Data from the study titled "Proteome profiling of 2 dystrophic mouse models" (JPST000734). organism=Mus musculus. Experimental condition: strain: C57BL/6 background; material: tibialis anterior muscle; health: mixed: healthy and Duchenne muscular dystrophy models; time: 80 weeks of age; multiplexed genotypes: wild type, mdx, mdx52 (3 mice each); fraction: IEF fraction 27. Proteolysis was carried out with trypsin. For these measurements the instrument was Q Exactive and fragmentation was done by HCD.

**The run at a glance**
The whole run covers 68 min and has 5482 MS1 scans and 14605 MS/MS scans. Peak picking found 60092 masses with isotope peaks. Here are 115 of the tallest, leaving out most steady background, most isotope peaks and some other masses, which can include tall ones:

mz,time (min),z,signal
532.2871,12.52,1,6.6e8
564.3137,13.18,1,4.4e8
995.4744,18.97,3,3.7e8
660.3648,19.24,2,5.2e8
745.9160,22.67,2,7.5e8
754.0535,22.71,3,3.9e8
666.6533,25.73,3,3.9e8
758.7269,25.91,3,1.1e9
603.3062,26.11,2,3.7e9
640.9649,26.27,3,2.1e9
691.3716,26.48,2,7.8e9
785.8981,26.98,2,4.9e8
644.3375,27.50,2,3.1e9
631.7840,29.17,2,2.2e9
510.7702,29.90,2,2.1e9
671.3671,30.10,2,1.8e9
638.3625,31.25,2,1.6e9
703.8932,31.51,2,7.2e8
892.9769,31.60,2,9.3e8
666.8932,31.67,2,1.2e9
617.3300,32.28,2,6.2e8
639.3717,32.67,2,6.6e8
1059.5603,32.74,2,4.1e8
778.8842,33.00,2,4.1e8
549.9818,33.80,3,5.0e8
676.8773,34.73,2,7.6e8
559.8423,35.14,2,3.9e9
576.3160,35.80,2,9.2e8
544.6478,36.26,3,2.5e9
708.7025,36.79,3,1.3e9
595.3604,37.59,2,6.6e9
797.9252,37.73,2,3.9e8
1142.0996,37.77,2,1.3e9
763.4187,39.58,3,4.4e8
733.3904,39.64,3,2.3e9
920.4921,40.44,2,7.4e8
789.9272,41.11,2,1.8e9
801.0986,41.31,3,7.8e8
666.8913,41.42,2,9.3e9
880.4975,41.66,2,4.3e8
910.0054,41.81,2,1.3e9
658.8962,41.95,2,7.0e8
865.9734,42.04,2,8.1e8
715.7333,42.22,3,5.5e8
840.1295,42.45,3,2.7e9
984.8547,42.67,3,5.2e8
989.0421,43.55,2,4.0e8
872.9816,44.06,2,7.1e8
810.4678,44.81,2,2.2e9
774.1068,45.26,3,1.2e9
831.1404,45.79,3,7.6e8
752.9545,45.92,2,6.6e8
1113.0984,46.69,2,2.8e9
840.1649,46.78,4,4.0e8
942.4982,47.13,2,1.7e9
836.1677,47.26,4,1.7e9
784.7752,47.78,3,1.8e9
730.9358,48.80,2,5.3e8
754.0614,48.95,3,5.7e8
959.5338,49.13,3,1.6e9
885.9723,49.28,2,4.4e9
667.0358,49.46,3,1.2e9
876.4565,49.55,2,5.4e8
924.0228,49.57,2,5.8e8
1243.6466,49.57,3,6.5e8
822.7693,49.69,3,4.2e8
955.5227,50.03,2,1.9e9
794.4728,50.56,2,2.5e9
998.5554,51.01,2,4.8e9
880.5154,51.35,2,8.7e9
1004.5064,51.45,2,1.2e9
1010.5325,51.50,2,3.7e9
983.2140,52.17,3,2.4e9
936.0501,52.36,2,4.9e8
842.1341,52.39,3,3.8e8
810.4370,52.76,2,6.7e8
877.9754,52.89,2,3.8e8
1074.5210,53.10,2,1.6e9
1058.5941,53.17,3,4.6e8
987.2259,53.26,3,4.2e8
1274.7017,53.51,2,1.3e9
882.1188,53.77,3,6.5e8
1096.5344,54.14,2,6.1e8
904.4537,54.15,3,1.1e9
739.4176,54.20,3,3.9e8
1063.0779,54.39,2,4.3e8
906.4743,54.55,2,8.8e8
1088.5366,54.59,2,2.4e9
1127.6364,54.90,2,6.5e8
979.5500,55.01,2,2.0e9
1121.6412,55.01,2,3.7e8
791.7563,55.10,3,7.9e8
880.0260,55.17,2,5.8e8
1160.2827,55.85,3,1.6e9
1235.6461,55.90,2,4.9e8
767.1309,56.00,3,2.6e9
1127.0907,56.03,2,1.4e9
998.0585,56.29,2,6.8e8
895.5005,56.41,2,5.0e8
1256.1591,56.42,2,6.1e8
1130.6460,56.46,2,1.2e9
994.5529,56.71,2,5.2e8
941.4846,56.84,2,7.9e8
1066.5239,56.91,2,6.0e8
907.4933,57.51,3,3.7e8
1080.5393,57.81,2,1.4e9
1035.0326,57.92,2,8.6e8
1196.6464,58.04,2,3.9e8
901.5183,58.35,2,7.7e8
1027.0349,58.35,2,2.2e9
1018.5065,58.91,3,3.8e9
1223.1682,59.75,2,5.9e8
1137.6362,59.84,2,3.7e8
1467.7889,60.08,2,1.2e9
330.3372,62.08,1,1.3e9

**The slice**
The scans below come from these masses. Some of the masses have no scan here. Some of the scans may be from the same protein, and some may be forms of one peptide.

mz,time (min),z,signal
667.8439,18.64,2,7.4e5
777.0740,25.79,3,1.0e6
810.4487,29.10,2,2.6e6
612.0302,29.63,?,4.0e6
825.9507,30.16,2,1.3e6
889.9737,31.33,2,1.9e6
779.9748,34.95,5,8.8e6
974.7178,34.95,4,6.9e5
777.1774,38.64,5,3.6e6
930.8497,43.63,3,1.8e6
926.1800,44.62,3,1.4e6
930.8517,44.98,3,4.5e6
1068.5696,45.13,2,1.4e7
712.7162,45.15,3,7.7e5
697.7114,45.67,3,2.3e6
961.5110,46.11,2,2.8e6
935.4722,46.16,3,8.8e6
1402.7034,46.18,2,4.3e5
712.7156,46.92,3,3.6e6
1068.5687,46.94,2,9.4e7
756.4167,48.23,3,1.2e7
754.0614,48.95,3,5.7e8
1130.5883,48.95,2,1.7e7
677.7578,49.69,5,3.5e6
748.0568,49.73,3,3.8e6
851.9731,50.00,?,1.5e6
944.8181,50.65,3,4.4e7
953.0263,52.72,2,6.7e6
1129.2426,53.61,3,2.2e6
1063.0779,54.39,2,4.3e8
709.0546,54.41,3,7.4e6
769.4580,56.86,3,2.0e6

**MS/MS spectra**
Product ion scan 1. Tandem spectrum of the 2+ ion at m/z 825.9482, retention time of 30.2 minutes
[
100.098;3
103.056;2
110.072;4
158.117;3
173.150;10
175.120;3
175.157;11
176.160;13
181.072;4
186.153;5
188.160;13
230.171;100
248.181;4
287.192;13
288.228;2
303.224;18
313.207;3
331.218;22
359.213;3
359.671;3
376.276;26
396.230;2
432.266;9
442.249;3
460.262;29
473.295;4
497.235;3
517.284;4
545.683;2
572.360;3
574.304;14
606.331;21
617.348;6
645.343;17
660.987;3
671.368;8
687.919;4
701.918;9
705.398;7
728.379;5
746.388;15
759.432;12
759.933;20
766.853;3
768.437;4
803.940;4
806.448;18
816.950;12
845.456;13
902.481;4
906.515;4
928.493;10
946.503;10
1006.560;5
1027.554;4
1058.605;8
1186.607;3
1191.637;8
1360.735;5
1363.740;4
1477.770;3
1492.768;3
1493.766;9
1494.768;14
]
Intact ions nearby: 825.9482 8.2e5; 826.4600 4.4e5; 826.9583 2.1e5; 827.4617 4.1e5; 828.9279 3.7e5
Proposed peptide: [TMT6plex]-TEGGATVTVK[TMT6plex]DD
Estimated confidence: probable
Protein: Myosin-4 (Myh4, Q5SX39)
Identified fragments: 606.331 y3, 705.398 y4, 806.448 y5, 1006.560 y7, 1191.637 y10, 331.218 b1, 460.262 b2, 517.284 b3, 574.304 b4, 645.343 b5, 746.388 b6, 845.456 b7, 946.503 b8, 701.918 b10++, 759.432 b11++, 442.249 b2-H2O, 728.379 b6-H2O, 928.493 b8-H2O, 1027.554 b9-H2O, 303.224 a1, 432.266 a2, 617.348 a5, 816.950 precursor-H2O++, 473.295 internal K[TMT6plex]D, 572.360 internal VK[TMT6plex]D, 230.171 intact tag, 759.933 b11++ M+1

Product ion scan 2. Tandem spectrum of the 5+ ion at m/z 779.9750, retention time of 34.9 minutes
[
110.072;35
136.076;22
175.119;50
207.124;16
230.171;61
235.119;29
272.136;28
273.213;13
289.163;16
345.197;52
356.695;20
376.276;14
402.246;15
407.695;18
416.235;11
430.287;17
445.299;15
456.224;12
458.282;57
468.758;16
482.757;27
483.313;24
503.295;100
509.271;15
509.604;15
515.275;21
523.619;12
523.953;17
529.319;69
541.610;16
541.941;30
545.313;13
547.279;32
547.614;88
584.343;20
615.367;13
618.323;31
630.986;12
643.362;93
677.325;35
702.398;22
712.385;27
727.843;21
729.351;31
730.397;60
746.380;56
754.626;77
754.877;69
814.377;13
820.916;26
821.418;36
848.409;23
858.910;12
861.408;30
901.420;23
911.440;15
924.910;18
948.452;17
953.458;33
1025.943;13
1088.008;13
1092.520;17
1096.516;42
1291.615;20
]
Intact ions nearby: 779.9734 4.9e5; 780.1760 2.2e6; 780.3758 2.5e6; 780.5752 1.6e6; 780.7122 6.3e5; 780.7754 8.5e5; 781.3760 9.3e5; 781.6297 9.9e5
Proposed peptide: [TMT6plex]-DIANSPHELYRN[Deamidated]NYATM[Oxidation]RPDSTEIDQDTINR
Estimated confidence: probable
Other possibilities: [TMT6plex]-DIANSPHELYRNN[Deamidated]YATM[Oxidation]RPDSTEIDQDTINR, unlikely
Protein: Collagen alpha-2(VI) chain (Col6a2, Q02788)
Identified fragments (first sequence): 175.119 y1, 289.163 y2, 402.246 y3, 503.295 y4, 618.323 y5, 746.380 y6, 861.408 y7, 1291.615 y11, 345.197 b1, 458.282 b2, 529.319 b3, 643.362 b4, 730.397 b5, 482.757 b7++, 547.279 b8++, 509.271 b11+++, 820.916 b12++, 547.614 b12+++, 272.136 y2-NH3, 729.351 y6-NH3, 712.385 b5-H2O, 430.287 a2, 615.367 a4, 702.398 a5, 207.124 internal PH-CO, 235.119 internal PH, 456.224 internal RPDS, 110.072 Imm-H, 136.076 Imm-Y, 230.171 intact tag, 509.604 b11+++ M+1, 821.418 b12++ M+1

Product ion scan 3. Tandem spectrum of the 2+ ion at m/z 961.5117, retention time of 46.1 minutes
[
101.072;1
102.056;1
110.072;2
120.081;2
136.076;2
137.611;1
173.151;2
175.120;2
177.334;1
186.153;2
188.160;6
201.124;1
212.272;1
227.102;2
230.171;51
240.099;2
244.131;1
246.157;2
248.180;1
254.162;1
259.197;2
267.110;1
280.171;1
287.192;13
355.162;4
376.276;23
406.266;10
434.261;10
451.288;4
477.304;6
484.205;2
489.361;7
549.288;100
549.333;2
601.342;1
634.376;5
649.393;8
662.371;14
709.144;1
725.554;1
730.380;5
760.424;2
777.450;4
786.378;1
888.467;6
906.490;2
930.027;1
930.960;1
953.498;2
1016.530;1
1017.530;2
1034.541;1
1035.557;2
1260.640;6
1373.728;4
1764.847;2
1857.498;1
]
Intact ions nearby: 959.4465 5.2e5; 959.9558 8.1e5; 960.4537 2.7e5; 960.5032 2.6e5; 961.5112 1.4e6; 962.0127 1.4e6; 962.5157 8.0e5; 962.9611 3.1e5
Proposed peptide: [TMT6plex]-GFDLPEQEQC[Carbamidomethyl]LK[TMT6plex]
Estimated confidence: confident
Protein: Interferon gamma inducible protein 47 (Ifi47, Q99M59)
Identified fragments: 376.276 y1, 489.361 y2, 649.393 y3, 777.450 y4, 906.490 y5, 1034.541 y6, 1260.640 y8, 1373.728 y9, 287.192 b1, 434.261 b2, 549.288 b3, 662.371 b4, 888.467 b6, 1016.530 b7, 760.424 y4-NH3, 1017.530 y6-NH3, 259.197 a1, 406.266 a2, 634.376 a4, 227.102 internal PE, 355.162 internal PEQ, 484.205 internal PEQE, 101.072 Imm-Q, 102.056 Imm-E, 120.081 Imm-F, 230.171 intact tag

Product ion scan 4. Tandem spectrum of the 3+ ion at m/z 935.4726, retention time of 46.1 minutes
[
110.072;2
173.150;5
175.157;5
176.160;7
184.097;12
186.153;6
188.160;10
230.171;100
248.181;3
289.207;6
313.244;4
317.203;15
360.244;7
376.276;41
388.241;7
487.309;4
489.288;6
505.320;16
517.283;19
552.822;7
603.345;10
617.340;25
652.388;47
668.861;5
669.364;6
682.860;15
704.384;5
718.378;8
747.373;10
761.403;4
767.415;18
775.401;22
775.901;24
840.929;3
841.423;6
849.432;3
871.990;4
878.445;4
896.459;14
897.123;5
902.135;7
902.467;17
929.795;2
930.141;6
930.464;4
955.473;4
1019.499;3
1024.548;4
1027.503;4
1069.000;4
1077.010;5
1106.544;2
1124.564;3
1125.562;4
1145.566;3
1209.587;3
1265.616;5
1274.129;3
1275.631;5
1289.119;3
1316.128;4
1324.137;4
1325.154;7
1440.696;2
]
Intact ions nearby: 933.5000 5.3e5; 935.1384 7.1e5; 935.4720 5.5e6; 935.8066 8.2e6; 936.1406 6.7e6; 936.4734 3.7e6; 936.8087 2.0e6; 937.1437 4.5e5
Proposed peptide: [TMT6plex]-SAETEK[TMT6plex]EMANMK[Succinyl]EDFEK[TMT6plex]
Estimated confidence: probable
Protein: Myosin-4 (Myh4, Q5SX39)
Identified fragments: 376.276 y1, 505.320 y2, 652.388 y3, 767.415 y4, 896.459 y5, 1124.564 y6, 1440.696 y9, 317.203 b1, 388.241 b2, 517.283 b3, 747.373 b5, 552.822 b6++, 617.340 b7++, 682.860 b8++, 718.378 b9++, 775.401 b10++, 840.929 b11++, 1019.499 b13++, 1077.010 b14++, 487.309 y2-H2O, 878.445 y5-H2O, 289.207 a1, 360.244 a2, 489.288 a3, 929.795 precursor-NH3+++, 230.171 intact tag, 775.901 b10++ M+1, 1125.562 y6 M+1

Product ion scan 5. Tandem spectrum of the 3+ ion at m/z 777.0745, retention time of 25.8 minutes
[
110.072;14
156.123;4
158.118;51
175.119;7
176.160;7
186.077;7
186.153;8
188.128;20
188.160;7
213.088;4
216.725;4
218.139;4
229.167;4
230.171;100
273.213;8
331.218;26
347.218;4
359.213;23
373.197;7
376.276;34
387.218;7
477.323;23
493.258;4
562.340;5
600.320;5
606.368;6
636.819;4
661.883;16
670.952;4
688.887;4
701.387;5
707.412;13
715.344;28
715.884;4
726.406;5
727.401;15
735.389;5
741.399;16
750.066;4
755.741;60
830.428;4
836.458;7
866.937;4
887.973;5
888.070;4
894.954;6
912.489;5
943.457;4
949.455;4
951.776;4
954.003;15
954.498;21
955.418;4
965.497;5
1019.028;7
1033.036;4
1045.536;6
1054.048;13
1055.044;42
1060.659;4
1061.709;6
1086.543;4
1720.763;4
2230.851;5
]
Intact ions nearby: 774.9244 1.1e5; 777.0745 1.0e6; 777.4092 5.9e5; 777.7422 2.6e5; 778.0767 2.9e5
Proposed peptide: [TMT6plex]-EM[Oxidation]GTDVEK[TMT6plex]EETETK[TMT6plex]
Estimated confidence: confident
Protein: A-kinase anchor protein 12 (Akap12, Q9WTQ5)
Identified fragments: 376.276 y1, 477.323 y2, 606.368 y3, 707.412 y4, 836.458 y5, 965.497 y6, 661.883 y7++, 726.406 y8++, 912.489 y12++, 359.213 b1, 600.320 b4-CH4SO, 715.344 b5-CH4SO, 943.457 b7-CH4SO, 331.218 a1, 755.741 precursor-CH4SO+++, 230.171 intact tag

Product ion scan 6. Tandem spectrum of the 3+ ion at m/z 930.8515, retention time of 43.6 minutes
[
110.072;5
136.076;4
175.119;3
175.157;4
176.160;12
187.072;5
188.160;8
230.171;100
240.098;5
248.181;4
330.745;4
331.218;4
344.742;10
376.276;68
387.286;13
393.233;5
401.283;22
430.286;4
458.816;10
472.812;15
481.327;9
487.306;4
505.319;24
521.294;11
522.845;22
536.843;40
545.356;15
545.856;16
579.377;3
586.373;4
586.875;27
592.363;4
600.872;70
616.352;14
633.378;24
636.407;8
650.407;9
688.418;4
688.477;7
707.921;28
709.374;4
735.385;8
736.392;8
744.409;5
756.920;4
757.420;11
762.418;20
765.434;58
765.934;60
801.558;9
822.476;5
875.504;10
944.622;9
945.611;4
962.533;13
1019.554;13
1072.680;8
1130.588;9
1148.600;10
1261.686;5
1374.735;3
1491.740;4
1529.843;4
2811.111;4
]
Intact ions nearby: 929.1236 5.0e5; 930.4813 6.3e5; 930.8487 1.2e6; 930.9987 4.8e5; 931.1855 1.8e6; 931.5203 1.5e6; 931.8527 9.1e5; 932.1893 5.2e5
Proposed peptide: [TMT6plex]-TK[TMT6plex]LE[Methyl]QQVDDLEGSLEQEK[TMT6plex]
Estimated confidence: probable
Protein: Myosin-4 (Myh4, Q5SX39) (or a close relative)
Identified fragments: 376.276 y1, 505.319 y2, 633.378 y3, 762.418 y4, 875.504 y5, 962.533 y6, 1019.554 y7, 1148.600 y8, 1261.686 y9, 1491.740 y11, 331.218 b1, 688.477 b2, 344.742 b2++, 801.558 b3, 401.283 b3++, 944.622 b4, 472.812 b4++, 1072.680 b5, 536.843 b5++, 600.872 b6++, 650.407 b7++, 707.921 b8++, 765.434 b9++, 487.306 y2-H2O, 616.352 y3-NH3, 744.409 y4-H2O, 1130.588 y8-H2O, 592.363 b6-NH3++, 756.920 b9-NH3++, 187.072 internal EG, 230.171 intact tag, 765.934 b9++ M+1

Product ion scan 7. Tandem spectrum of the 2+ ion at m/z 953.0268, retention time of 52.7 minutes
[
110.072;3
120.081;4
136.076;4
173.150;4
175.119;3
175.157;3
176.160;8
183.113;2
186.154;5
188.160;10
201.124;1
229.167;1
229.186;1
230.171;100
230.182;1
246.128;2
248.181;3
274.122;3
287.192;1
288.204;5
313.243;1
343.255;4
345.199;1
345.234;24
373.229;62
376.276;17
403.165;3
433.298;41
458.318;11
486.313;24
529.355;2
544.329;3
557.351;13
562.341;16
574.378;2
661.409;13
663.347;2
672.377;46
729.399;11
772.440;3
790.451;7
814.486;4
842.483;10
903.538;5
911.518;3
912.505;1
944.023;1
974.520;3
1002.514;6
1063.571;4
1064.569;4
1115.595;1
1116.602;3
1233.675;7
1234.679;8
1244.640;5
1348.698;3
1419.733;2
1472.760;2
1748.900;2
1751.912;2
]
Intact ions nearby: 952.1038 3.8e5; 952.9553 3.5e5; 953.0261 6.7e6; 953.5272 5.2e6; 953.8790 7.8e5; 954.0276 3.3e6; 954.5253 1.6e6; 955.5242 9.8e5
Proposed peptide: [TMT6plex]-E[Methyl]IADGLC[Carbamidomethyl]LEVEGK[TMT6plex]
Estimated confidence: probable
Protein: Translationally-controlled tumor protein (Tpt1, P63028)
Identified fragments: 376.276 y1, 433.298 y2, 562.341 y3, 661.409 y4, 790.451 y5, 903.538 y6, 1063.571 y7, 1233.675 y9, 1348.698 y10, 1419.733 y11, 373.229 b1, 486.313 b2, 557.351 b3, 672.377 b4, 729.399 b5, 842.483 b6, 1002.514 b7, 1115.595 b8, 1244.640 b9, 1472.760 b11, 544.329 y3-H2O, 772.440 y5-H2O, 345.234 a1, 458.318 a2, 529.355 a3, 814.486 a6, 974.520 a7, 944.023 precursor-H2O++, 246.128 internal LC[Carbamidomethyl]-CO, 274.122 internal LC[Carbamidomethyl], 403.165 internal C[Carbamidomethyl]LE, 230.171 intact tag, 1064.569 y7 M+1, 1234.679 y9 M+1

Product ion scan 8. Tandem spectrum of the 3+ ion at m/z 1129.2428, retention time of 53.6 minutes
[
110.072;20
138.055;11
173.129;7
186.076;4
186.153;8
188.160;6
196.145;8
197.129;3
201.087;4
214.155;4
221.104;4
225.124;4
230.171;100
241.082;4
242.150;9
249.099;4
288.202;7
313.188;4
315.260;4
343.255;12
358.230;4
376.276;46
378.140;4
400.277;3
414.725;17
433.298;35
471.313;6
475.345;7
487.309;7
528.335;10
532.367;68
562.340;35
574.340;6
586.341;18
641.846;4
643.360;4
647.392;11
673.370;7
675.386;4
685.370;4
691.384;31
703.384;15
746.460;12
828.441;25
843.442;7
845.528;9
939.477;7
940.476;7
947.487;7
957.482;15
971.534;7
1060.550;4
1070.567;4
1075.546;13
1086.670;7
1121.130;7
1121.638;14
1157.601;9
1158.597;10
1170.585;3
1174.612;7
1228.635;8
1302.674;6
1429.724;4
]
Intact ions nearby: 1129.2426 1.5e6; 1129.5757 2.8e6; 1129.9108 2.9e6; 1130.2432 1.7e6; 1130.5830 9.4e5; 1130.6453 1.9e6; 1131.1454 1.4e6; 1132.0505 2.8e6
Proposed peptide: QIDQEK[TMT6plex]SELQASLEEAEASLEHEEGK[TMT6plex]
Estimated confidence: probable
Protein: Myosin-4 (Myh4, Q5SX39)
Identified fragments: 376.276 y1, 433.298 y2, 562.340 y3, 691.384 y4, 828.441 y5, 414.725 y5++, 957.482 y6, 1070.567 y7, 1157.601 y8, 1228.635 y9, 242.150 b2, 971.534 b6, 673.370 y4-H2O, 939.477 y6-H2O, 225.124 b2-NH3, 1170.585 b8-NH3, 641.846 b9-H2O++, 214.155 a2, 313.188 internal LQA, 574.340 internal EK[TMT6plex]S, 703.384 internal EK[TMT6plex]SE, 110.072 Imm-H, 230.171 intact tag, 940.476 y6-H2O M+1, 1158.597 y8 M+1

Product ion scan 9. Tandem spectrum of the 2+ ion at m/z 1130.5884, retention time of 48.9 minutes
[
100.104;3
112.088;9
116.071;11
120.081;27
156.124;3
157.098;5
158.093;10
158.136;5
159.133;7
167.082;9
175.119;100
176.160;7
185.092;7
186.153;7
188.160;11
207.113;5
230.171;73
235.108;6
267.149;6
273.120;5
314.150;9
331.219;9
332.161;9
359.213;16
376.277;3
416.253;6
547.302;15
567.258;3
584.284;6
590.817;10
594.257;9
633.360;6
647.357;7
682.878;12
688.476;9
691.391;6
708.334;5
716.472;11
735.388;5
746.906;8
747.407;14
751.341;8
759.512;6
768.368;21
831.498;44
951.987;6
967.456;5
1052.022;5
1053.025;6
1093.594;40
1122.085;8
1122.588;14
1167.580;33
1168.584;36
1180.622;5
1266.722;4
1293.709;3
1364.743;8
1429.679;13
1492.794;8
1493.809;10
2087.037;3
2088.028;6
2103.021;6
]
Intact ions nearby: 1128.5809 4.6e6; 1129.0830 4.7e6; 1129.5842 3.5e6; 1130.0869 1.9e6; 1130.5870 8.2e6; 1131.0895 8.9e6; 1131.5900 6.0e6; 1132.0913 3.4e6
Proposed peptide: [TMT6plex]-EK[TMT6plex]DFDSLAQPSFFDR
Estimated confidence: confident
Protein: Collagen alpha-2(VI) chain (Col6a2, Q02788)
Identified fragments: 175.119 y1, 584.284 y4, 768.368 y6, 967.456 y8, 1167.580 y10, 1429.679 y12, 359.213 b1, 716.472 b2, 831.498 b3, 1093.594 b5, 1180.622 b6, 1293.709 b7, 647.357 b7++, 1364.743 b8, 682.878 b8++, 1492.794 b9, 746.906 b9++, 158.093 y1-NH3, 273.120 y2-NH3, 567.258 y4-NH3, 751.341 y6-NH3, 331.219 a1, 688.476 a2, 157.098 internal PS-CO, 167.082 internal PS-H2O, 185.092 internal PS, 207.113 internal SF-CO, 235.108 internal SF, 314.150 internal PSF-H2O, 332.161 internal PSF, 594.257 internal PSFFD, 735.388 internal K[TMT6plex]DFD, 112.088 Imm-R-NH3, 120.081 Imm-F, 230.171 intact tag, 747.407 b9++ M+1, 1168.584 y10 M+1, 1493.809 b9 M+1

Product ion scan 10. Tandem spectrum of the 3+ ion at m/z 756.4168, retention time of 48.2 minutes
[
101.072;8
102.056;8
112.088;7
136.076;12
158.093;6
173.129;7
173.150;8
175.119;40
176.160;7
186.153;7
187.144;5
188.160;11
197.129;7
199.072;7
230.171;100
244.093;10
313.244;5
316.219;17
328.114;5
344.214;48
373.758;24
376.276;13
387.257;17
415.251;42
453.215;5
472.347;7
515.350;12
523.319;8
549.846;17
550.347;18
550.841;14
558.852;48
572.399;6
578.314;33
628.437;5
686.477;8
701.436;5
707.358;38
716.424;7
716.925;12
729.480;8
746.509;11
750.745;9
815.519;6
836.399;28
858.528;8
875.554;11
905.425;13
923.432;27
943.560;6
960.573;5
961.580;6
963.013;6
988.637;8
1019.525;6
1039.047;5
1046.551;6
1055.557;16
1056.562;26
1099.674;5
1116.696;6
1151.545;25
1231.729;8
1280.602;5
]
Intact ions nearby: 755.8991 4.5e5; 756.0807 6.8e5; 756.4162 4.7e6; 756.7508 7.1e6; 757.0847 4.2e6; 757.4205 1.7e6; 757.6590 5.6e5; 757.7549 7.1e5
Proposed peptide: [TMT6plex]-NAYEESLDQLETLK[TMT6plex]R
Estimated confidence: confident
Protein: Myosin-4 (Myh4, Q5SX39) (or a close relative)
Identified fragments: 175.119 y1, 746.509 y4, 373.758 y4++, 875.554 y5, 988.637 y6, 1116.696 y7, 558.852 y7++, 1231.729 y8, 716.424 y10++, 344.214 b1, 415.251 b2, 578.314 b3, 707.358 b4, 836.399 b5, 923.432 b6, 1151.545 b8, 158.093 y1-NH3, 515.350 y2-NH3, 628.437 y3-NH3, 729.480 y4-NH3, 858.528 y5-NH3, 1099.674 y7-NH3, 549.846 y7-H2O++, 905.425 b6-H2O, 316.219 a1, 387.257 a2, 750.745 precursor-NH3+++, 244.093 internal DQ, 572.399 internal TLK[TMT6plex], 701.436 internal ETLK[TMT6plex], 101.072 Imm-Q, 102.056 Imm-E, 112.088 Imm-R-NH3, 136.076 Imm-Y, 230.171 intact tag, 550.347 y7-H2O++ M+1

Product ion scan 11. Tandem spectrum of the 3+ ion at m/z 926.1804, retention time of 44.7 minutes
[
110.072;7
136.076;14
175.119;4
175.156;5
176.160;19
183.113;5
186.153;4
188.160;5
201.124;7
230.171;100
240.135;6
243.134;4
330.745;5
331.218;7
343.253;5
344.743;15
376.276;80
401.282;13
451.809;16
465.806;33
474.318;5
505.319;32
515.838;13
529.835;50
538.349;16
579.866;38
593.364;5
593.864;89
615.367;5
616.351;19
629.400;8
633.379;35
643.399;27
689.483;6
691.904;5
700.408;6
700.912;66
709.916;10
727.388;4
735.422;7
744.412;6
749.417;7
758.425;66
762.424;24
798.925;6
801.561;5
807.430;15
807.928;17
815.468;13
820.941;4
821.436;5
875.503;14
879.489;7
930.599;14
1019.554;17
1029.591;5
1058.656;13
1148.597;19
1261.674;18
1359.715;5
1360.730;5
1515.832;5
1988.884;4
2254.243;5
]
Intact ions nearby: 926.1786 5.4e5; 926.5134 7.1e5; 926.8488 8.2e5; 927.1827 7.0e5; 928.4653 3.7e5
Relative to scan 6, the neutral mass is about 14.01 Da lighter. Recurring here: scan 6's y1, y2, y3, y4, y5, y7, y8 and y9. Moved by the same mass, divided by the ion's charge: scan 6's b4 to 930.599, b4++ to 465.806, b5 to 1058.656, b5++ to 529.835, b6++ to 593.864.
Proposed peptide: [TMT6plex]-TK[TMT6plex]LEQQVDDLEGSLEQEK[TMT6plex]
Estimated confidence: confident
Protein: Myosin-4 (Myh4, Q5SX39) (or a close relative)
Identified fragments: 376.276 y1, 505.319 y2, 633.379 y3, 762.424 y4, 875.503 y5, 1019.554 y7, 1148.597 y8, 1261.674 y9, 331.218 b1, 344.743 b2++, 801.561 b3, 401.282 b3++, 930.599 b4, 465.806 b4++, 1058.656 b5, 529.835 b5++, 593.864 b6++, 643.399 b7++, 700.912 b8++, 1515.832 b9, 758.425 b9++, 879.489 b11++, 615.367 y3-H2O, 616.351 y3-NH3, 744.412 y4-H2O, 691.904 b8-H2O++, 749.417 b9-H2O++, 183.113 internal SL-H2O, 201.124 internal SL, 243.134 internal LE, 230.171 intact tag

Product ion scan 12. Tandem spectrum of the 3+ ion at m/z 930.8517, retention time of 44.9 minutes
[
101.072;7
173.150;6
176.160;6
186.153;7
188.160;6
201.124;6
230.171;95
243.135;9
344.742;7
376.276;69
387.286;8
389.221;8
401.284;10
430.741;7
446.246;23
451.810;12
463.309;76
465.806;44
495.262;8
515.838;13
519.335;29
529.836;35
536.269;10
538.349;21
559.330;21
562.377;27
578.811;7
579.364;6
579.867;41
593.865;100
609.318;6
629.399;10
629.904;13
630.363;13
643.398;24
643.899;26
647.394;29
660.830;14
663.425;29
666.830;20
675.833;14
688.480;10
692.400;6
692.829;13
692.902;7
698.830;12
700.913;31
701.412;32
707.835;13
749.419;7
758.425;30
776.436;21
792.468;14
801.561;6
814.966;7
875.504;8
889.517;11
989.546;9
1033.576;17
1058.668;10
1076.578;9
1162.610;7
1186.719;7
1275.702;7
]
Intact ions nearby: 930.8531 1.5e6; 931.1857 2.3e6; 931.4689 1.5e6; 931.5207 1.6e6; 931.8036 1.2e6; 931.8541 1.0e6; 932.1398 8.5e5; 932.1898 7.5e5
The same precursor as scan 6. A modification may sit on another residue here, which would move the fragments between the two sites. Shared peaks include scan 6's b2, b2++, b3, b3++ and y1.
Proposed peptide: [TMT6plex]-TK[TMT6plex]LEQQVDDLEGSLEQE[Methyl]K[TMT6plex]
Estimated confidence: probable
Protein: Myosin-4 (Myh4, Q5SX39) (or a close relative)
Identified fragments: 376.276 y1, 519.335 y2, 647.394 y3, 776.436 y4, 889.517 y5, 1033.576 y7, 1162.610 y8, 1275.702 y9, 688.480 b2, 344.742 b2++, 801.561 b3, 401.284 b3++, 465.806 b4++, 1058.668 b5, 529.836 b5++, 1186.719 b6, 593.865 b6++, 643.398 b7++, 700.913 b8++, 758.425 b9++, 814.966 b10++, 630.363 y3-NH3, 692.400 b8-NH3++, 749.419 b9-H2O++, 201.124 internal SL, 243.135 internal LE, 101.072 Imm-Q, 230.171 intact tag, 643.899 b7++ M+1, 692.902 b8-NH3++ M+1, 701.412 b8++ M+1

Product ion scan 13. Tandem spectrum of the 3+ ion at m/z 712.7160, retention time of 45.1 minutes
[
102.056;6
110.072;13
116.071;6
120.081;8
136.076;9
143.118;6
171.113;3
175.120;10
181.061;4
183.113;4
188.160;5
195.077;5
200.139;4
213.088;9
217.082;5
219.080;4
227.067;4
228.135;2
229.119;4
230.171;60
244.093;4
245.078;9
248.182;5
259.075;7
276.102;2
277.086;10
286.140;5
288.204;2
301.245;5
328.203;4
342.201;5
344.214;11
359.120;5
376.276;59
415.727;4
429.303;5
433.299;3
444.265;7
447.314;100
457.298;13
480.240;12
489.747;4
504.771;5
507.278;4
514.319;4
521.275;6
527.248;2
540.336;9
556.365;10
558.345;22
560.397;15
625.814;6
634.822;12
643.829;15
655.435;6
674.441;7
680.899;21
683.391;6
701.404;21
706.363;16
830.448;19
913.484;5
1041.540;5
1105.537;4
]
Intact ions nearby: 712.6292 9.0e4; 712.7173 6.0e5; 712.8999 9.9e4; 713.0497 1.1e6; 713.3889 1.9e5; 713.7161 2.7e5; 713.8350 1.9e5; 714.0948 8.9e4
Proposed peptide: [TMT6plex]-NLTE[Methyl]EM[Oxidation]AGLDENIAK[TMT6plex]
Estimated confidence: probable
Protein: Myosin-4 (Myh4, Q5SX39) (or a close relative)
Identified fragments: 376.276 y1, 447.314 y2, 560.397 y3, 674.441 y4, 344.214 b1, 457.298 b2, 558.345 b3, 701.404 b4, 830.448 b5, 1105.537 b8, 540.336 b3-H2O, 683.391 b4-H2O, 913.484 b6-CH4SO, 1041.540 b8-CH4SO, 429.303 a2, 143.118 internal GL-CO, 171.113 internal GL, 200.139 internal NI-CO, 217.082 internal DE-CO, 219.080 internal M[Oxidation]A, 227.067 internal DE-H2O, 228.135 internal NI, 229.119 internal LD, 244.093 internal EN, 245.078 internal DE, 259.075 internal EM[Oxidation]-H2O, 276.102 internal M[Oxidation]AG, 277.086 internal EM[Oxidation], 286.140 internal GLD, 359.120 internal DEN, 102.056 Imm-E, 230.171 intact tag

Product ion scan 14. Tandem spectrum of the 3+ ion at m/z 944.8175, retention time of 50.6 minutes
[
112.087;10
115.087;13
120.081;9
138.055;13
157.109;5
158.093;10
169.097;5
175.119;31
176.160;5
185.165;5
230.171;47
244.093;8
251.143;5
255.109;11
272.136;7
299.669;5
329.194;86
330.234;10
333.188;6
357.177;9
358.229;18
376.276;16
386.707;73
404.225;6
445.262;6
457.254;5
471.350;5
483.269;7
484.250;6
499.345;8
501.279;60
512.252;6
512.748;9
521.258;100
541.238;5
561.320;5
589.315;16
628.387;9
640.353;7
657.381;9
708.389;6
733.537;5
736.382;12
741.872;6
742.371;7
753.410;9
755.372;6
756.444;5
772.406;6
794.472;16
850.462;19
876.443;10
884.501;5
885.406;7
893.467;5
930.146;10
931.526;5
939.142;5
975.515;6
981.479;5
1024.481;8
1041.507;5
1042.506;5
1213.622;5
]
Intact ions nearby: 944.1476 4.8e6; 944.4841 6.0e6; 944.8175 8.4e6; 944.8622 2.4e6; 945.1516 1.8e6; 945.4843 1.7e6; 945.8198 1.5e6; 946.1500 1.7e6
Proposed peptide: [TMT6plex]-QSGSFRVLQDLVN[Deamidated]DGPDDRPAGTR via the M+2 peak
Estimated confidence: possible
Other possibilities: [TMT6plex]-QSGSFRVLQ[Deamidated]DLVNDGPDDRPAGTR via the M+2 peak, possible; [TMT6plex]-QSGSFRVLQDLVNDGPDDRPAGTR via the M+3 peak, unlikely
A deamidated peptide is hard to tell from a heavier isotope of the unmodified one.
Protein: PDZ and LIM domain protein 3 (Pdlim3, O70209)
Identified fragments (first sequence): 175.119 y1, 333.188 y3, 404.225 y4, 501.279 y5, 251.143 y5++, 657.381 y6, 329.194 y6++, 772.406 y7, 386.707 y7++, 1041.507 y10, 521.258 y10++, 358.229 b1, 445.262 b2, 589.315 b4, 736.382 b5, 157.109 y1-H2O, 158.093 y1-NH3, 483.269 y5-H2O, 484.250 y5-NH3, 640.353 y6-NH3, 1024.481 y10-NH3, 512.252 y10-H2O++, 512.748 y10-NH3++, 330.234 a1, 561.320 a4, 708.389 a5, 169.097 internal PA, 244.093 internal QD, 272.136 internal DR, 357.177 internal LQD, 112.087 Imm-R-NH3, 120.081 Imm-F, 230.171 intact tag, 1042.506 y10 M+1

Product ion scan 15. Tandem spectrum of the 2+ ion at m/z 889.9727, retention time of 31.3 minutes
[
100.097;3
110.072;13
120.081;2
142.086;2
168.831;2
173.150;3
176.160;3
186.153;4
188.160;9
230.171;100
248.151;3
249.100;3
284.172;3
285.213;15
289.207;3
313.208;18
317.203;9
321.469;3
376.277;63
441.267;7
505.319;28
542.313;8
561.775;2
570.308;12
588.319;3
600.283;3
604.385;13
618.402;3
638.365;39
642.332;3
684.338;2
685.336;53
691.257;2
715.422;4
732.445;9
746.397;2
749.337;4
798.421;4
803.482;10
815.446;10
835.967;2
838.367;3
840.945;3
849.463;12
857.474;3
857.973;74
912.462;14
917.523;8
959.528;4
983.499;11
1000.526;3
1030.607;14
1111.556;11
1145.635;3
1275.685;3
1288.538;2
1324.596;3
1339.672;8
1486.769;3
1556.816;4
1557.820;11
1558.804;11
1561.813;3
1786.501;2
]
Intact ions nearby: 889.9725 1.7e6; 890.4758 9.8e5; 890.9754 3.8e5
Proposed peptide: [TMT6plex]-M[Oxidation]QEDLNAQVEK[TMT6plex]
Estimated confidence: confident
Protein: Selenoprotein S (Selenos, Q9BCZ4)
Identified fragments: 376.277 y1, 505.319 y2, 604.385 y3, 732.445 y4, 803.482 y5, 917.523 y6, 1030.607 y7, 1145.635 y8, 749.337 b4, 715.422 y4-NH3, 441.267 b2-CH4SO, 570.308 b3-CH4SO, 685.336 b4-CH4SO, 798.421 b5-CH4SO, 912.462 b6-CH4SO, 983.499 b7-CH4SO, 1111.556 b8-CH4SO, 1339.672 b10-CH4SO, 857.973 precursor-CH4SO++, 230.171 intact tag

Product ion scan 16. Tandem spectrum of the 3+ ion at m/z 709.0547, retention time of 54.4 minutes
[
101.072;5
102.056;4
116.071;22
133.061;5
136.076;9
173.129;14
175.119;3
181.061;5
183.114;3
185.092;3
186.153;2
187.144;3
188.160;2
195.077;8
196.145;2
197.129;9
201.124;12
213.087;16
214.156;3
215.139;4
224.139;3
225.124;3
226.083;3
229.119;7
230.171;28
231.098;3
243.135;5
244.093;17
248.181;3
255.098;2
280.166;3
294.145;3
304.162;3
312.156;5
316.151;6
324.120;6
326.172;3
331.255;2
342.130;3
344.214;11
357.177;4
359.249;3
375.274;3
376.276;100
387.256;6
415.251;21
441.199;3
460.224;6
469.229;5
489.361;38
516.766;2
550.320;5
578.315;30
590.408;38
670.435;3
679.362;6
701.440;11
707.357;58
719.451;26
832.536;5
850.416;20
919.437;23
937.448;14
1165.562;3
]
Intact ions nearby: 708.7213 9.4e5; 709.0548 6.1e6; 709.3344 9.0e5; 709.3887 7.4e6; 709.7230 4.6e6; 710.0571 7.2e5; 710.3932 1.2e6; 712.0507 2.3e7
Against scan 10, the neutral mass is about 142.09 Da lighter. Recurring here: that scan's b1, b2, b3 and b4.
Proposed peptide: [TMT6plex]-NAYEE[Methyl]SLDQLETLK[TMT6plex]
Estimated confidence: probable
Protein: Myosin-4 (Myh4, Q5SX39) (or a close relative)
Identified fragments: 376.276 y1, 489.361 y2, 590.408 y3, 719.451 y4, 832.536 y5, 344.214 b1, 415.251 b2, 578.315 b3, 707.357 b4, 850.416 b5, 937.448 b6, 1165.562 b8, 359.249 y1-NH3, 701.440 y4-H2O, 919.437 b6-H2O, 387.256 a2, 550.320 a3, 679.362 a4, 173.129 internal SL-CO, 183.114 internal SL-H2O, 187.144 internal TL-CO, 197.129 internal TL-H2O, 201.124 internal SL, 213.087 internal E[Methyl]S-H2O, 215.139 internal TL, 225.124 internal LE-H2O, 229.119 internal LD, 231.098 internal E[Methyl]S, 243.135 internal LE, 244.093 internal DQ, 316.151 internal SLD, 357.177 internal LDQ, 101.072 Imm-Q, 102.056 Imm-E, 136.076 Imm-Y, 230.171 intact tag

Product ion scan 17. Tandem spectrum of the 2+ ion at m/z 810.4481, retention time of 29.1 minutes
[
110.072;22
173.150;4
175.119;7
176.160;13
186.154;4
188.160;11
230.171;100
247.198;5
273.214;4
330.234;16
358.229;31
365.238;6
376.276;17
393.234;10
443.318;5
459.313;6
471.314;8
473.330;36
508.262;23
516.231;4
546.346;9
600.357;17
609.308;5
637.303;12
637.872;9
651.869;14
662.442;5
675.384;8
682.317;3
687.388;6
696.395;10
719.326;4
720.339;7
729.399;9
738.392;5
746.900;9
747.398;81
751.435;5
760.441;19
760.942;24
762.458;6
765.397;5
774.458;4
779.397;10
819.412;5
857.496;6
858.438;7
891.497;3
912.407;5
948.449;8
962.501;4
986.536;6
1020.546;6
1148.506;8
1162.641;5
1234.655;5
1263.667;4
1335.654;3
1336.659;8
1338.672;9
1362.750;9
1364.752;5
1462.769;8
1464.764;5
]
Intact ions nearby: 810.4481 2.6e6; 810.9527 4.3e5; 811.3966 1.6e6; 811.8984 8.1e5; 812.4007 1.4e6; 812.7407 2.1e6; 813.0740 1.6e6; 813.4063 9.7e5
Proposed peptide: [TMT6plex]-QLEEESK[Succinyl]AK[TMT6plex]
Estimated confidence: probable
Protein: Myosin-4 (Myh4, Q5SX39) (or a close relative)
Identified fragments: 376.276 y1, 762.458 y4, 891.497 y5, 1020.546 y6, 358.229 b1, 471.314 b2, 600.357 b3, 729.399 b4, 858.438 b5, 330.234 a1, 443.318 a2, 230.171 intact tag

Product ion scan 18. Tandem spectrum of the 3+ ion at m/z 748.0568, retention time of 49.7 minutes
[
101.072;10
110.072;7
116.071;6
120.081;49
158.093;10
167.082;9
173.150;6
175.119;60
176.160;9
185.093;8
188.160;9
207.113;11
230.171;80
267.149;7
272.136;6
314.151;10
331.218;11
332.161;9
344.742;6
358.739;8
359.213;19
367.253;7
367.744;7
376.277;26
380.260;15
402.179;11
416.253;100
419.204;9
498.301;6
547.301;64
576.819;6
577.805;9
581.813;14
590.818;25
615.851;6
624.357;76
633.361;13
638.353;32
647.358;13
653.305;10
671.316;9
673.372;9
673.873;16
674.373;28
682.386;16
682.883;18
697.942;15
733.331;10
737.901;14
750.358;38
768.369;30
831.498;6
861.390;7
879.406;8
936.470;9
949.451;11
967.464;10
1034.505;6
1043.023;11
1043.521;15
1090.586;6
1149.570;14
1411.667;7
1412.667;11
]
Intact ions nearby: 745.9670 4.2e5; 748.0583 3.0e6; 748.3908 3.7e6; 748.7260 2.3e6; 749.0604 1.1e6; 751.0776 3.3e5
Proposed peptide: unassigned

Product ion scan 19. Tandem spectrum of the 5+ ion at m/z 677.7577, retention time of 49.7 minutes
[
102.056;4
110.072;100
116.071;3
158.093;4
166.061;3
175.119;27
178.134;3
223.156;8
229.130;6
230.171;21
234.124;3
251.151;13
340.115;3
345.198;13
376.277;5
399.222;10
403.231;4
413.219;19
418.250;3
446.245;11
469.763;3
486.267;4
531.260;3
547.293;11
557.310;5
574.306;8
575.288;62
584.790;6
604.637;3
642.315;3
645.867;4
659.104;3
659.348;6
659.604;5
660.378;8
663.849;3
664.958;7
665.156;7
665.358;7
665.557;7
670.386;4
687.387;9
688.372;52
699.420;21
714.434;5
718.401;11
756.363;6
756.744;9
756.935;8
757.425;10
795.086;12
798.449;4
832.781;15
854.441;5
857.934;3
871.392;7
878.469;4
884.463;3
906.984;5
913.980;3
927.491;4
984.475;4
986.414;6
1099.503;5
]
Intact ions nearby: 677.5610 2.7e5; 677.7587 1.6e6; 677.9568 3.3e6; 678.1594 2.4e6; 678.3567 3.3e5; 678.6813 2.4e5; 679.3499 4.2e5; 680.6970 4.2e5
Proposed peptide: [TMT6plex]-DTQ[Deamidated]LHLDDALRGQDDLK[TMT6plex]EQLAM[Oxidation]VER
Estimated confidence: probable
Protein: Myosin-4 (Myh4, Q5SX39)
Identified fragments: 175.119 y1, 403.231 y3, 345.198 b1, 446.245 b2, 575.288 b3, 688.372 b4, 413.219 b5++, 469.763 b6++, 584.790 b8++, 884.463 b19+++, 158.093 y1-NH3, 486.267 y4-CH4SO, 670.386 y6-CH4SO, 798.449 y7-CH4SO, 927.491 y8-CH4SO, 418.250 a2, 547.293 a3, 660.378 a4, 664.958 precursor-CH4SO^5, 223.156 internal LH-CO, 251.151 internal LH, 102.056 Imm-E, 110.072 Imm-H, 230.171 intact tag, 665.156 precursor-CH4SO^5 M+1, 665.358 precursor-CH4SO^5 M+2, 665.557 precursor-CH4SO^5 M+3

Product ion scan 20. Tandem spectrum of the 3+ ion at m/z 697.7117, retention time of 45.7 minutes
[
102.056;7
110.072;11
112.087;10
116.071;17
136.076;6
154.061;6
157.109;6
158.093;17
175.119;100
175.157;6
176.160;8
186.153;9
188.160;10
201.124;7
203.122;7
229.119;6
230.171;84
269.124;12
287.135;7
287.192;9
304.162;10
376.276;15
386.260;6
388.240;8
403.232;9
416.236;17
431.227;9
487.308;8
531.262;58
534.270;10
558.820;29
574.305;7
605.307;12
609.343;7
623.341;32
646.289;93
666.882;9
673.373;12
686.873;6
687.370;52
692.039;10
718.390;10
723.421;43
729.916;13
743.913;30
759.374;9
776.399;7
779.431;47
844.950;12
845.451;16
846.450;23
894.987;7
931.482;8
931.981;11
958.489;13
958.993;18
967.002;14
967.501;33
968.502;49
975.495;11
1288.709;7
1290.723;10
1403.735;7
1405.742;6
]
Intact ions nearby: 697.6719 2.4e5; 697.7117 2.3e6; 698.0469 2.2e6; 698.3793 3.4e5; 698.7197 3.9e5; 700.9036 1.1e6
Proposed peptide: [TMT6plex]-GQ[Deamidated]DDLK[TMT6plex]EQLAMVER
Estimated confidence: confident
Protein: Myosin-4 (Myh4, Q5SX39)
Identified fragments: 175.119 y1, 304.162 y2, 403.232 y3, 534.270 y4, 605.307 y5, 718.390 y6, 846.450 y7, 975.495 y8, 666.882 y9++, 723.421 y10++, 287.192 b1, 416.236 b2, 531.262 b3, 646.289 b4, 759.374 b5, 558.820 b6++, 623.341 b7++, 687.370 b8++, 743.913 b9++, 779.431 b10++, 844.950 b11++, 157.109 y1-H2O, 158.093 y1-NH3, 287.135 y2-NH3, 388.240 a2, 692.039 precursor-NH3+++, 201.124 internal DL-CO, 229.119 internal DL, 487.308 internal K[TMT6plex]E, 102.056 Imm-E, 112.087 Imm-R-NH3, 230.171 intact tag, 845.451 b11++ M+1

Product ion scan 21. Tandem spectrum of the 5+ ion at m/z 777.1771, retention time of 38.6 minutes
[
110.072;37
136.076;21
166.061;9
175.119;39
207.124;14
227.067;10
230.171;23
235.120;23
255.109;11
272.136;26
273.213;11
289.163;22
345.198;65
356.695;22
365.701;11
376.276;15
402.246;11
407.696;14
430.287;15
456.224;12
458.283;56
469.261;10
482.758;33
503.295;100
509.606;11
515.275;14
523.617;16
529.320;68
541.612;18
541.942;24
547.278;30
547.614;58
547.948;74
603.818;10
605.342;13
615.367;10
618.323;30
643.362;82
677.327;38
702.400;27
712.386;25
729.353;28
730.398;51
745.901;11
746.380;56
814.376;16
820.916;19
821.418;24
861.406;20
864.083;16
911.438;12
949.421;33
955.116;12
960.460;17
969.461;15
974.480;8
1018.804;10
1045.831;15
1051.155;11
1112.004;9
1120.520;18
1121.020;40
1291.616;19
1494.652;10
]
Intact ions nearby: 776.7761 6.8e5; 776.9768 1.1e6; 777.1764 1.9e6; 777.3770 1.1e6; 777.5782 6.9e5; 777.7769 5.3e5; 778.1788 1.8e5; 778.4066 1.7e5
Proposed peptide: [TMT6plex]-DIANSPHELYRN[Deamidated]NYATMRPDSTEIDQDTINR via the M+2 peak
Estimated confidence: probable
Protein: Collagen alpha-2(VI) chain (Col6a2, Q02788)
Identified fragments: 175.119 y1, 289.163 y2, 402.246 y3, 503.295 y4, 618.323 y5, 746.380 y6, 861.406 y7, 1291.616 y11, 1120.520 y19++, 345.198 b1, 458.283 b2, 529.320 b3, 643.362 b4, 730.398 b5, 482.758 b7++, 547.278 b8++, 603.818 b9++, 820.916 b12++, 547.614 b12+++, 969.461 b23+++, 272.136 y2-NH3, 729.353 y6-NH3, 1112.004 y19-NH3++, 712.386 b5-H2O, 430.287 a2, 615.367 a4, 702.400 a5, 207.124 internal PH-CO, 235.120 internal PH, 456.224 internal RPDS, 110.072 Imm-H, 136.076 Imm-Y, 230.171 intact tag, 547.948 b12+++ M+1, 821.418 b12++ M+1, 1121.020 y19++ M+1

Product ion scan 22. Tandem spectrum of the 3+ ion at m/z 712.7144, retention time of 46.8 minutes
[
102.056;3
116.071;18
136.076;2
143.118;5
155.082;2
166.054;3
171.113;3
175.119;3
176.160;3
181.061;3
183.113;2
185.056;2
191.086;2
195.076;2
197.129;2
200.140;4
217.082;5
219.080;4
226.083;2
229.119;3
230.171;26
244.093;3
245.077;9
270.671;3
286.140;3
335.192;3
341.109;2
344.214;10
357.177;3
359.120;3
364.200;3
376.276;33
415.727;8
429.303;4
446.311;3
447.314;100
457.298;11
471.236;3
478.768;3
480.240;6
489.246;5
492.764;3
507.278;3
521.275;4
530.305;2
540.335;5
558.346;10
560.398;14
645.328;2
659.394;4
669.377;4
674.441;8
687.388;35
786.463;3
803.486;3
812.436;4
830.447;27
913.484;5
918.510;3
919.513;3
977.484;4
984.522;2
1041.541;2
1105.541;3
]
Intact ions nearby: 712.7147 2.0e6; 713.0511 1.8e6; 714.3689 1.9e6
The same precursor as scan 13, but 2 min later. A modification may sit on another residue here, which would move the fragments between the two sites. The peaks in common include scan 13's b2, b3, b5, b8, y1, y2, y3 and y4.
Proposed peptide: [TMT6plex]-NLTEE[Methyl]M[Oxidation]AGLDENIAK[TMT6plex]
Estimated confidence: probable
Protein: Myosin-4 (Myh4, Q5SX39) (or a close relative)
Identified fragments: 376.276 y1, 447.314 y2, 560.398 y3, 674.441 y4, 803.486 y5, 918.510 y6, 344.214 b1, 457.298 b2, 558.346 b3, 687.388 b4, 830.447 b5, 977.484 b6, 1105.541 b8, 786.463 y5-NH3, 540.335 b3-H2O, 669.377 b4-H2O, 812.436 b5-H2O, 913.484 b6-CH4SO, 984.522 b7-CH4SO, 1041.541 b8-CH4SO, 429.303 a2, 659.394 a4, 143.118 internal GL-CO, 171.113 internal GL, 191.086 internal M[Oxidation]A-CO, 217.082 internal DE-CO, 219.080 internal M[Oxidation]A, 226.083 internal EN-H2O, 229.119 internal LD, 244.093 internal EN, 245.077 internal DE, 286.140 internal GLD, 341.109 internal DEN-H2O, 357.177 internal ENI, 359.120 internal DEN, 102.056 Imm-E, 230.171 intact tag, 919.513 y6 M+1

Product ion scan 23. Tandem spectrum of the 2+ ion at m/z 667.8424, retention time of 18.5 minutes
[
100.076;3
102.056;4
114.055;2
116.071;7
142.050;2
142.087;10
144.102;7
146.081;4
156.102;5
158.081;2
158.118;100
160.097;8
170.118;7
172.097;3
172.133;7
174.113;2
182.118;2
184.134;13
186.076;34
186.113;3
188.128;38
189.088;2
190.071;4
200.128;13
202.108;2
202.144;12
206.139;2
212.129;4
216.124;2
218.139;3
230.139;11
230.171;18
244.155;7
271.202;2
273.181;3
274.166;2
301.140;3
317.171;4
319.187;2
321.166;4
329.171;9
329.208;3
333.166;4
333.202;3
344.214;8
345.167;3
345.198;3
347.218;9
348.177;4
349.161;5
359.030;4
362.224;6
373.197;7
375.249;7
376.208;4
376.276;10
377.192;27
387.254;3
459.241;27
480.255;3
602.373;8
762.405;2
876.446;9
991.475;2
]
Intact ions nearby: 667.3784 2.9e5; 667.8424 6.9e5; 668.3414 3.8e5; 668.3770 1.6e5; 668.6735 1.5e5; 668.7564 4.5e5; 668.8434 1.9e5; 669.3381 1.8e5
Proposed peptide: [TMT6plex]-NN[Deamidated]NC[Carbamidomethyl]PEK[TMT6plex]
Estimated confidence: likely
Protein: Collagen alpha-2(VI) chain (Col6a2, Q02788), if the peptide is right
Identified fragments: 376.276 y1, 602.373 y3, 762.405 y4, 876.446 y5, 991.475 y6, 344.214 b1, 459.241 b2, 102.056 Imm-E, 230.171 intact tag

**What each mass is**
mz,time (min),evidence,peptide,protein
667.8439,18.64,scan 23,[TMT6plex]-NN[Deamidated]NC[Carbamidomethyl]PEK[TMT6plex] (uncertain),"Col6a2, if the peptide is right"
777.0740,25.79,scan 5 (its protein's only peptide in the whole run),[TMT6plex]-EM[Oxidation]GTDVEK[TMT6plex]EETETK[TMT6plex],Akap12 (rests on one peptide)
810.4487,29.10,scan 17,[TMT6plex]-QLEEESK[Succinyl]AK[TMT6plex],Myh4 (or a close relative)
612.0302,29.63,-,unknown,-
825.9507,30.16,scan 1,[TMT6plex]-TEGGATVTVK[TMT6plex]DD,Myh4
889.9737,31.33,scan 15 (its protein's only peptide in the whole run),[TMT6plex]-M[Oxidation]QEDLNAQVEK[TMT6plex],Selenos (rests on one peptide)
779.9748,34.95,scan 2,[TMT6plex]-DIANSPHELYRN[Deamidated]NYATM[Oxidation]RPDSTEIDQDTINR,Col6a2
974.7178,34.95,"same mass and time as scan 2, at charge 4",[TMT6plex]-DIANSPHELYRN[Deamidated]NYATM[Oxidation]RPDSTEIDQDTINR,Col6a2
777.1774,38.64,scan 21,[TMT6plex]-DIANSPHELYRN[Deamidated]NYATMRPDSTEIDQDTINR via the M+2 peak,Col6a2
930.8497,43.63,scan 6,[TMT6plex]-TK[TMT6plex]LE[Methyl]QQVDDLEGSLEQEK[TMT6plex],Myh4 (or a close relative)
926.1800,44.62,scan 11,[TMT6plex]-TK[TMT6plex]LEQQVDDLEGSLEQEK[TMT6plex],Myh4 (or a close relative)
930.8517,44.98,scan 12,[TMT6plex]-TK[TMT6plex]LEQQVDDLEGSLEQE[Methyl]K[TMT6plex],Myh4 (or a close relative)
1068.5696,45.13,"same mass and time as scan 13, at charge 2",[TMT6plex]-NLTE[Methyl]EM[Oxidation]AGLDENIAK[TMT6plex],Myh4 (or a close relative)
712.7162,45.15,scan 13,[TMT6plex]-NLTE[Methyl]EM[Oxidation]AGLDENIAK[TMT6plex],Myh4 (or a close relative)
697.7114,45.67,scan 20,[TMT6plex]-GQ[Deamidated]DDLK[TMT6plex]EQLAMVER,Myh4
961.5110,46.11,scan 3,[TMT6plex]-GFDLPEQEQC[Carbamidomethyl]LK[TMT6plex],Ifi47
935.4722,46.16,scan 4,[TMT6plex]-SAETEK[TMT6plex]EMANMK[Succinyl]EDFEK[TMT6plex],Myh4
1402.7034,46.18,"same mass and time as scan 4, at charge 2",[TMT6plex]-SAETEK[TMT6plex]EMANMK[Succinyl]EDFEK[TMT6plex],Myh4
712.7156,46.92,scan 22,[TMT6plex]-NLTEE[Methyl]M[Oxidation]AGLDENIAK[TMT6plex],Myh4 (or a close relative)
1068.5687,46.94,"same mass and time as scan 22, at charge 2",[TMT6plex]-NLTEE[Methyl]M[Oxidation]AGLDENIAK[TMT6plex],Myh4 (or a close relative)
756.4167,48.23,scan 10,[TMT6plex]-NAYEESLDQLETLK[TMT6plex]R,Myh4 (or a close relative)
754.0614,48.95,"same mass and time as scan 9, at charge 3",[TMT6plex]-EK[TMT6plex]DFDSLAQPSFFDR,Col6a2
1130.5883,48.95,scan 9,[TMT6plex]-EK[TMT6plex]DFDSLAQPSFFDR,Col6a2
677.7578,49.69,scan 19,[TMT6plex]-DTQ[Deamidated]LHLDDALRGQDDLK[TMT6plex]EQLAM[Oxidation]VER,Myh4
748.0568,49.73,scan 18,unknown,-
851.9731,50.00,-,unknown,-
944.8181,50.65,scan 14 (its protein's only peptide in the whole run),[TMT6plex]-QSGSFRVLQDLVN[Deamidated]DGPDDRPAGTR via the M+2 peak (uncertain),Pdlim3 (rests on one peptide)
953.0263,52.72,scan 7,[TMT6plex]-E[Methyl]IADGLC[Carbamidomethyl]LEVEGK[TMT6plex],Tpt1
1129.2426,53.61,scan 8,QIDQEK[TMT6plex]SELQASLEEAEASLEHEEGK[TMT6plex],Myh4
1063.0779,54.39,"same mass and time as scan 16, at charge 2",[TMT6plex]-NAYEE[Methyl]SLDQLETLK[TMT6plex],Myh4 (or a close relative)
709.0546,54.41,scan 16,[TMT6plex]-NAYEE[Methyl]SLDQLETLK[TMT6plex],Myh4 (or a close relative)
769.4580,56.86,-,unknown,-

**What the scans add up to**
- Scans 1, 4, 6, 8, 10, 11, 12, 13, 16, 17, 19, 20 and 22: 10 peptides of Myosin-4 (Myh4, Q5SX39). These scans cover residues 64-75, 846-862, 981-995, 1029-1046, 1322-1330, 1490-1504, 1536-1561 and 1656-1680 of its 1939 residues. 5 of the peptides could also come from a close relative.
- Scans 2, 9 and 21: 2 peptides of Collagen alpha-2(VI) chain (Col6a2, Q02788). These scans cover residues 218-248 and 1014-1028 of its 1034 residues. Scan 23 may belong here too.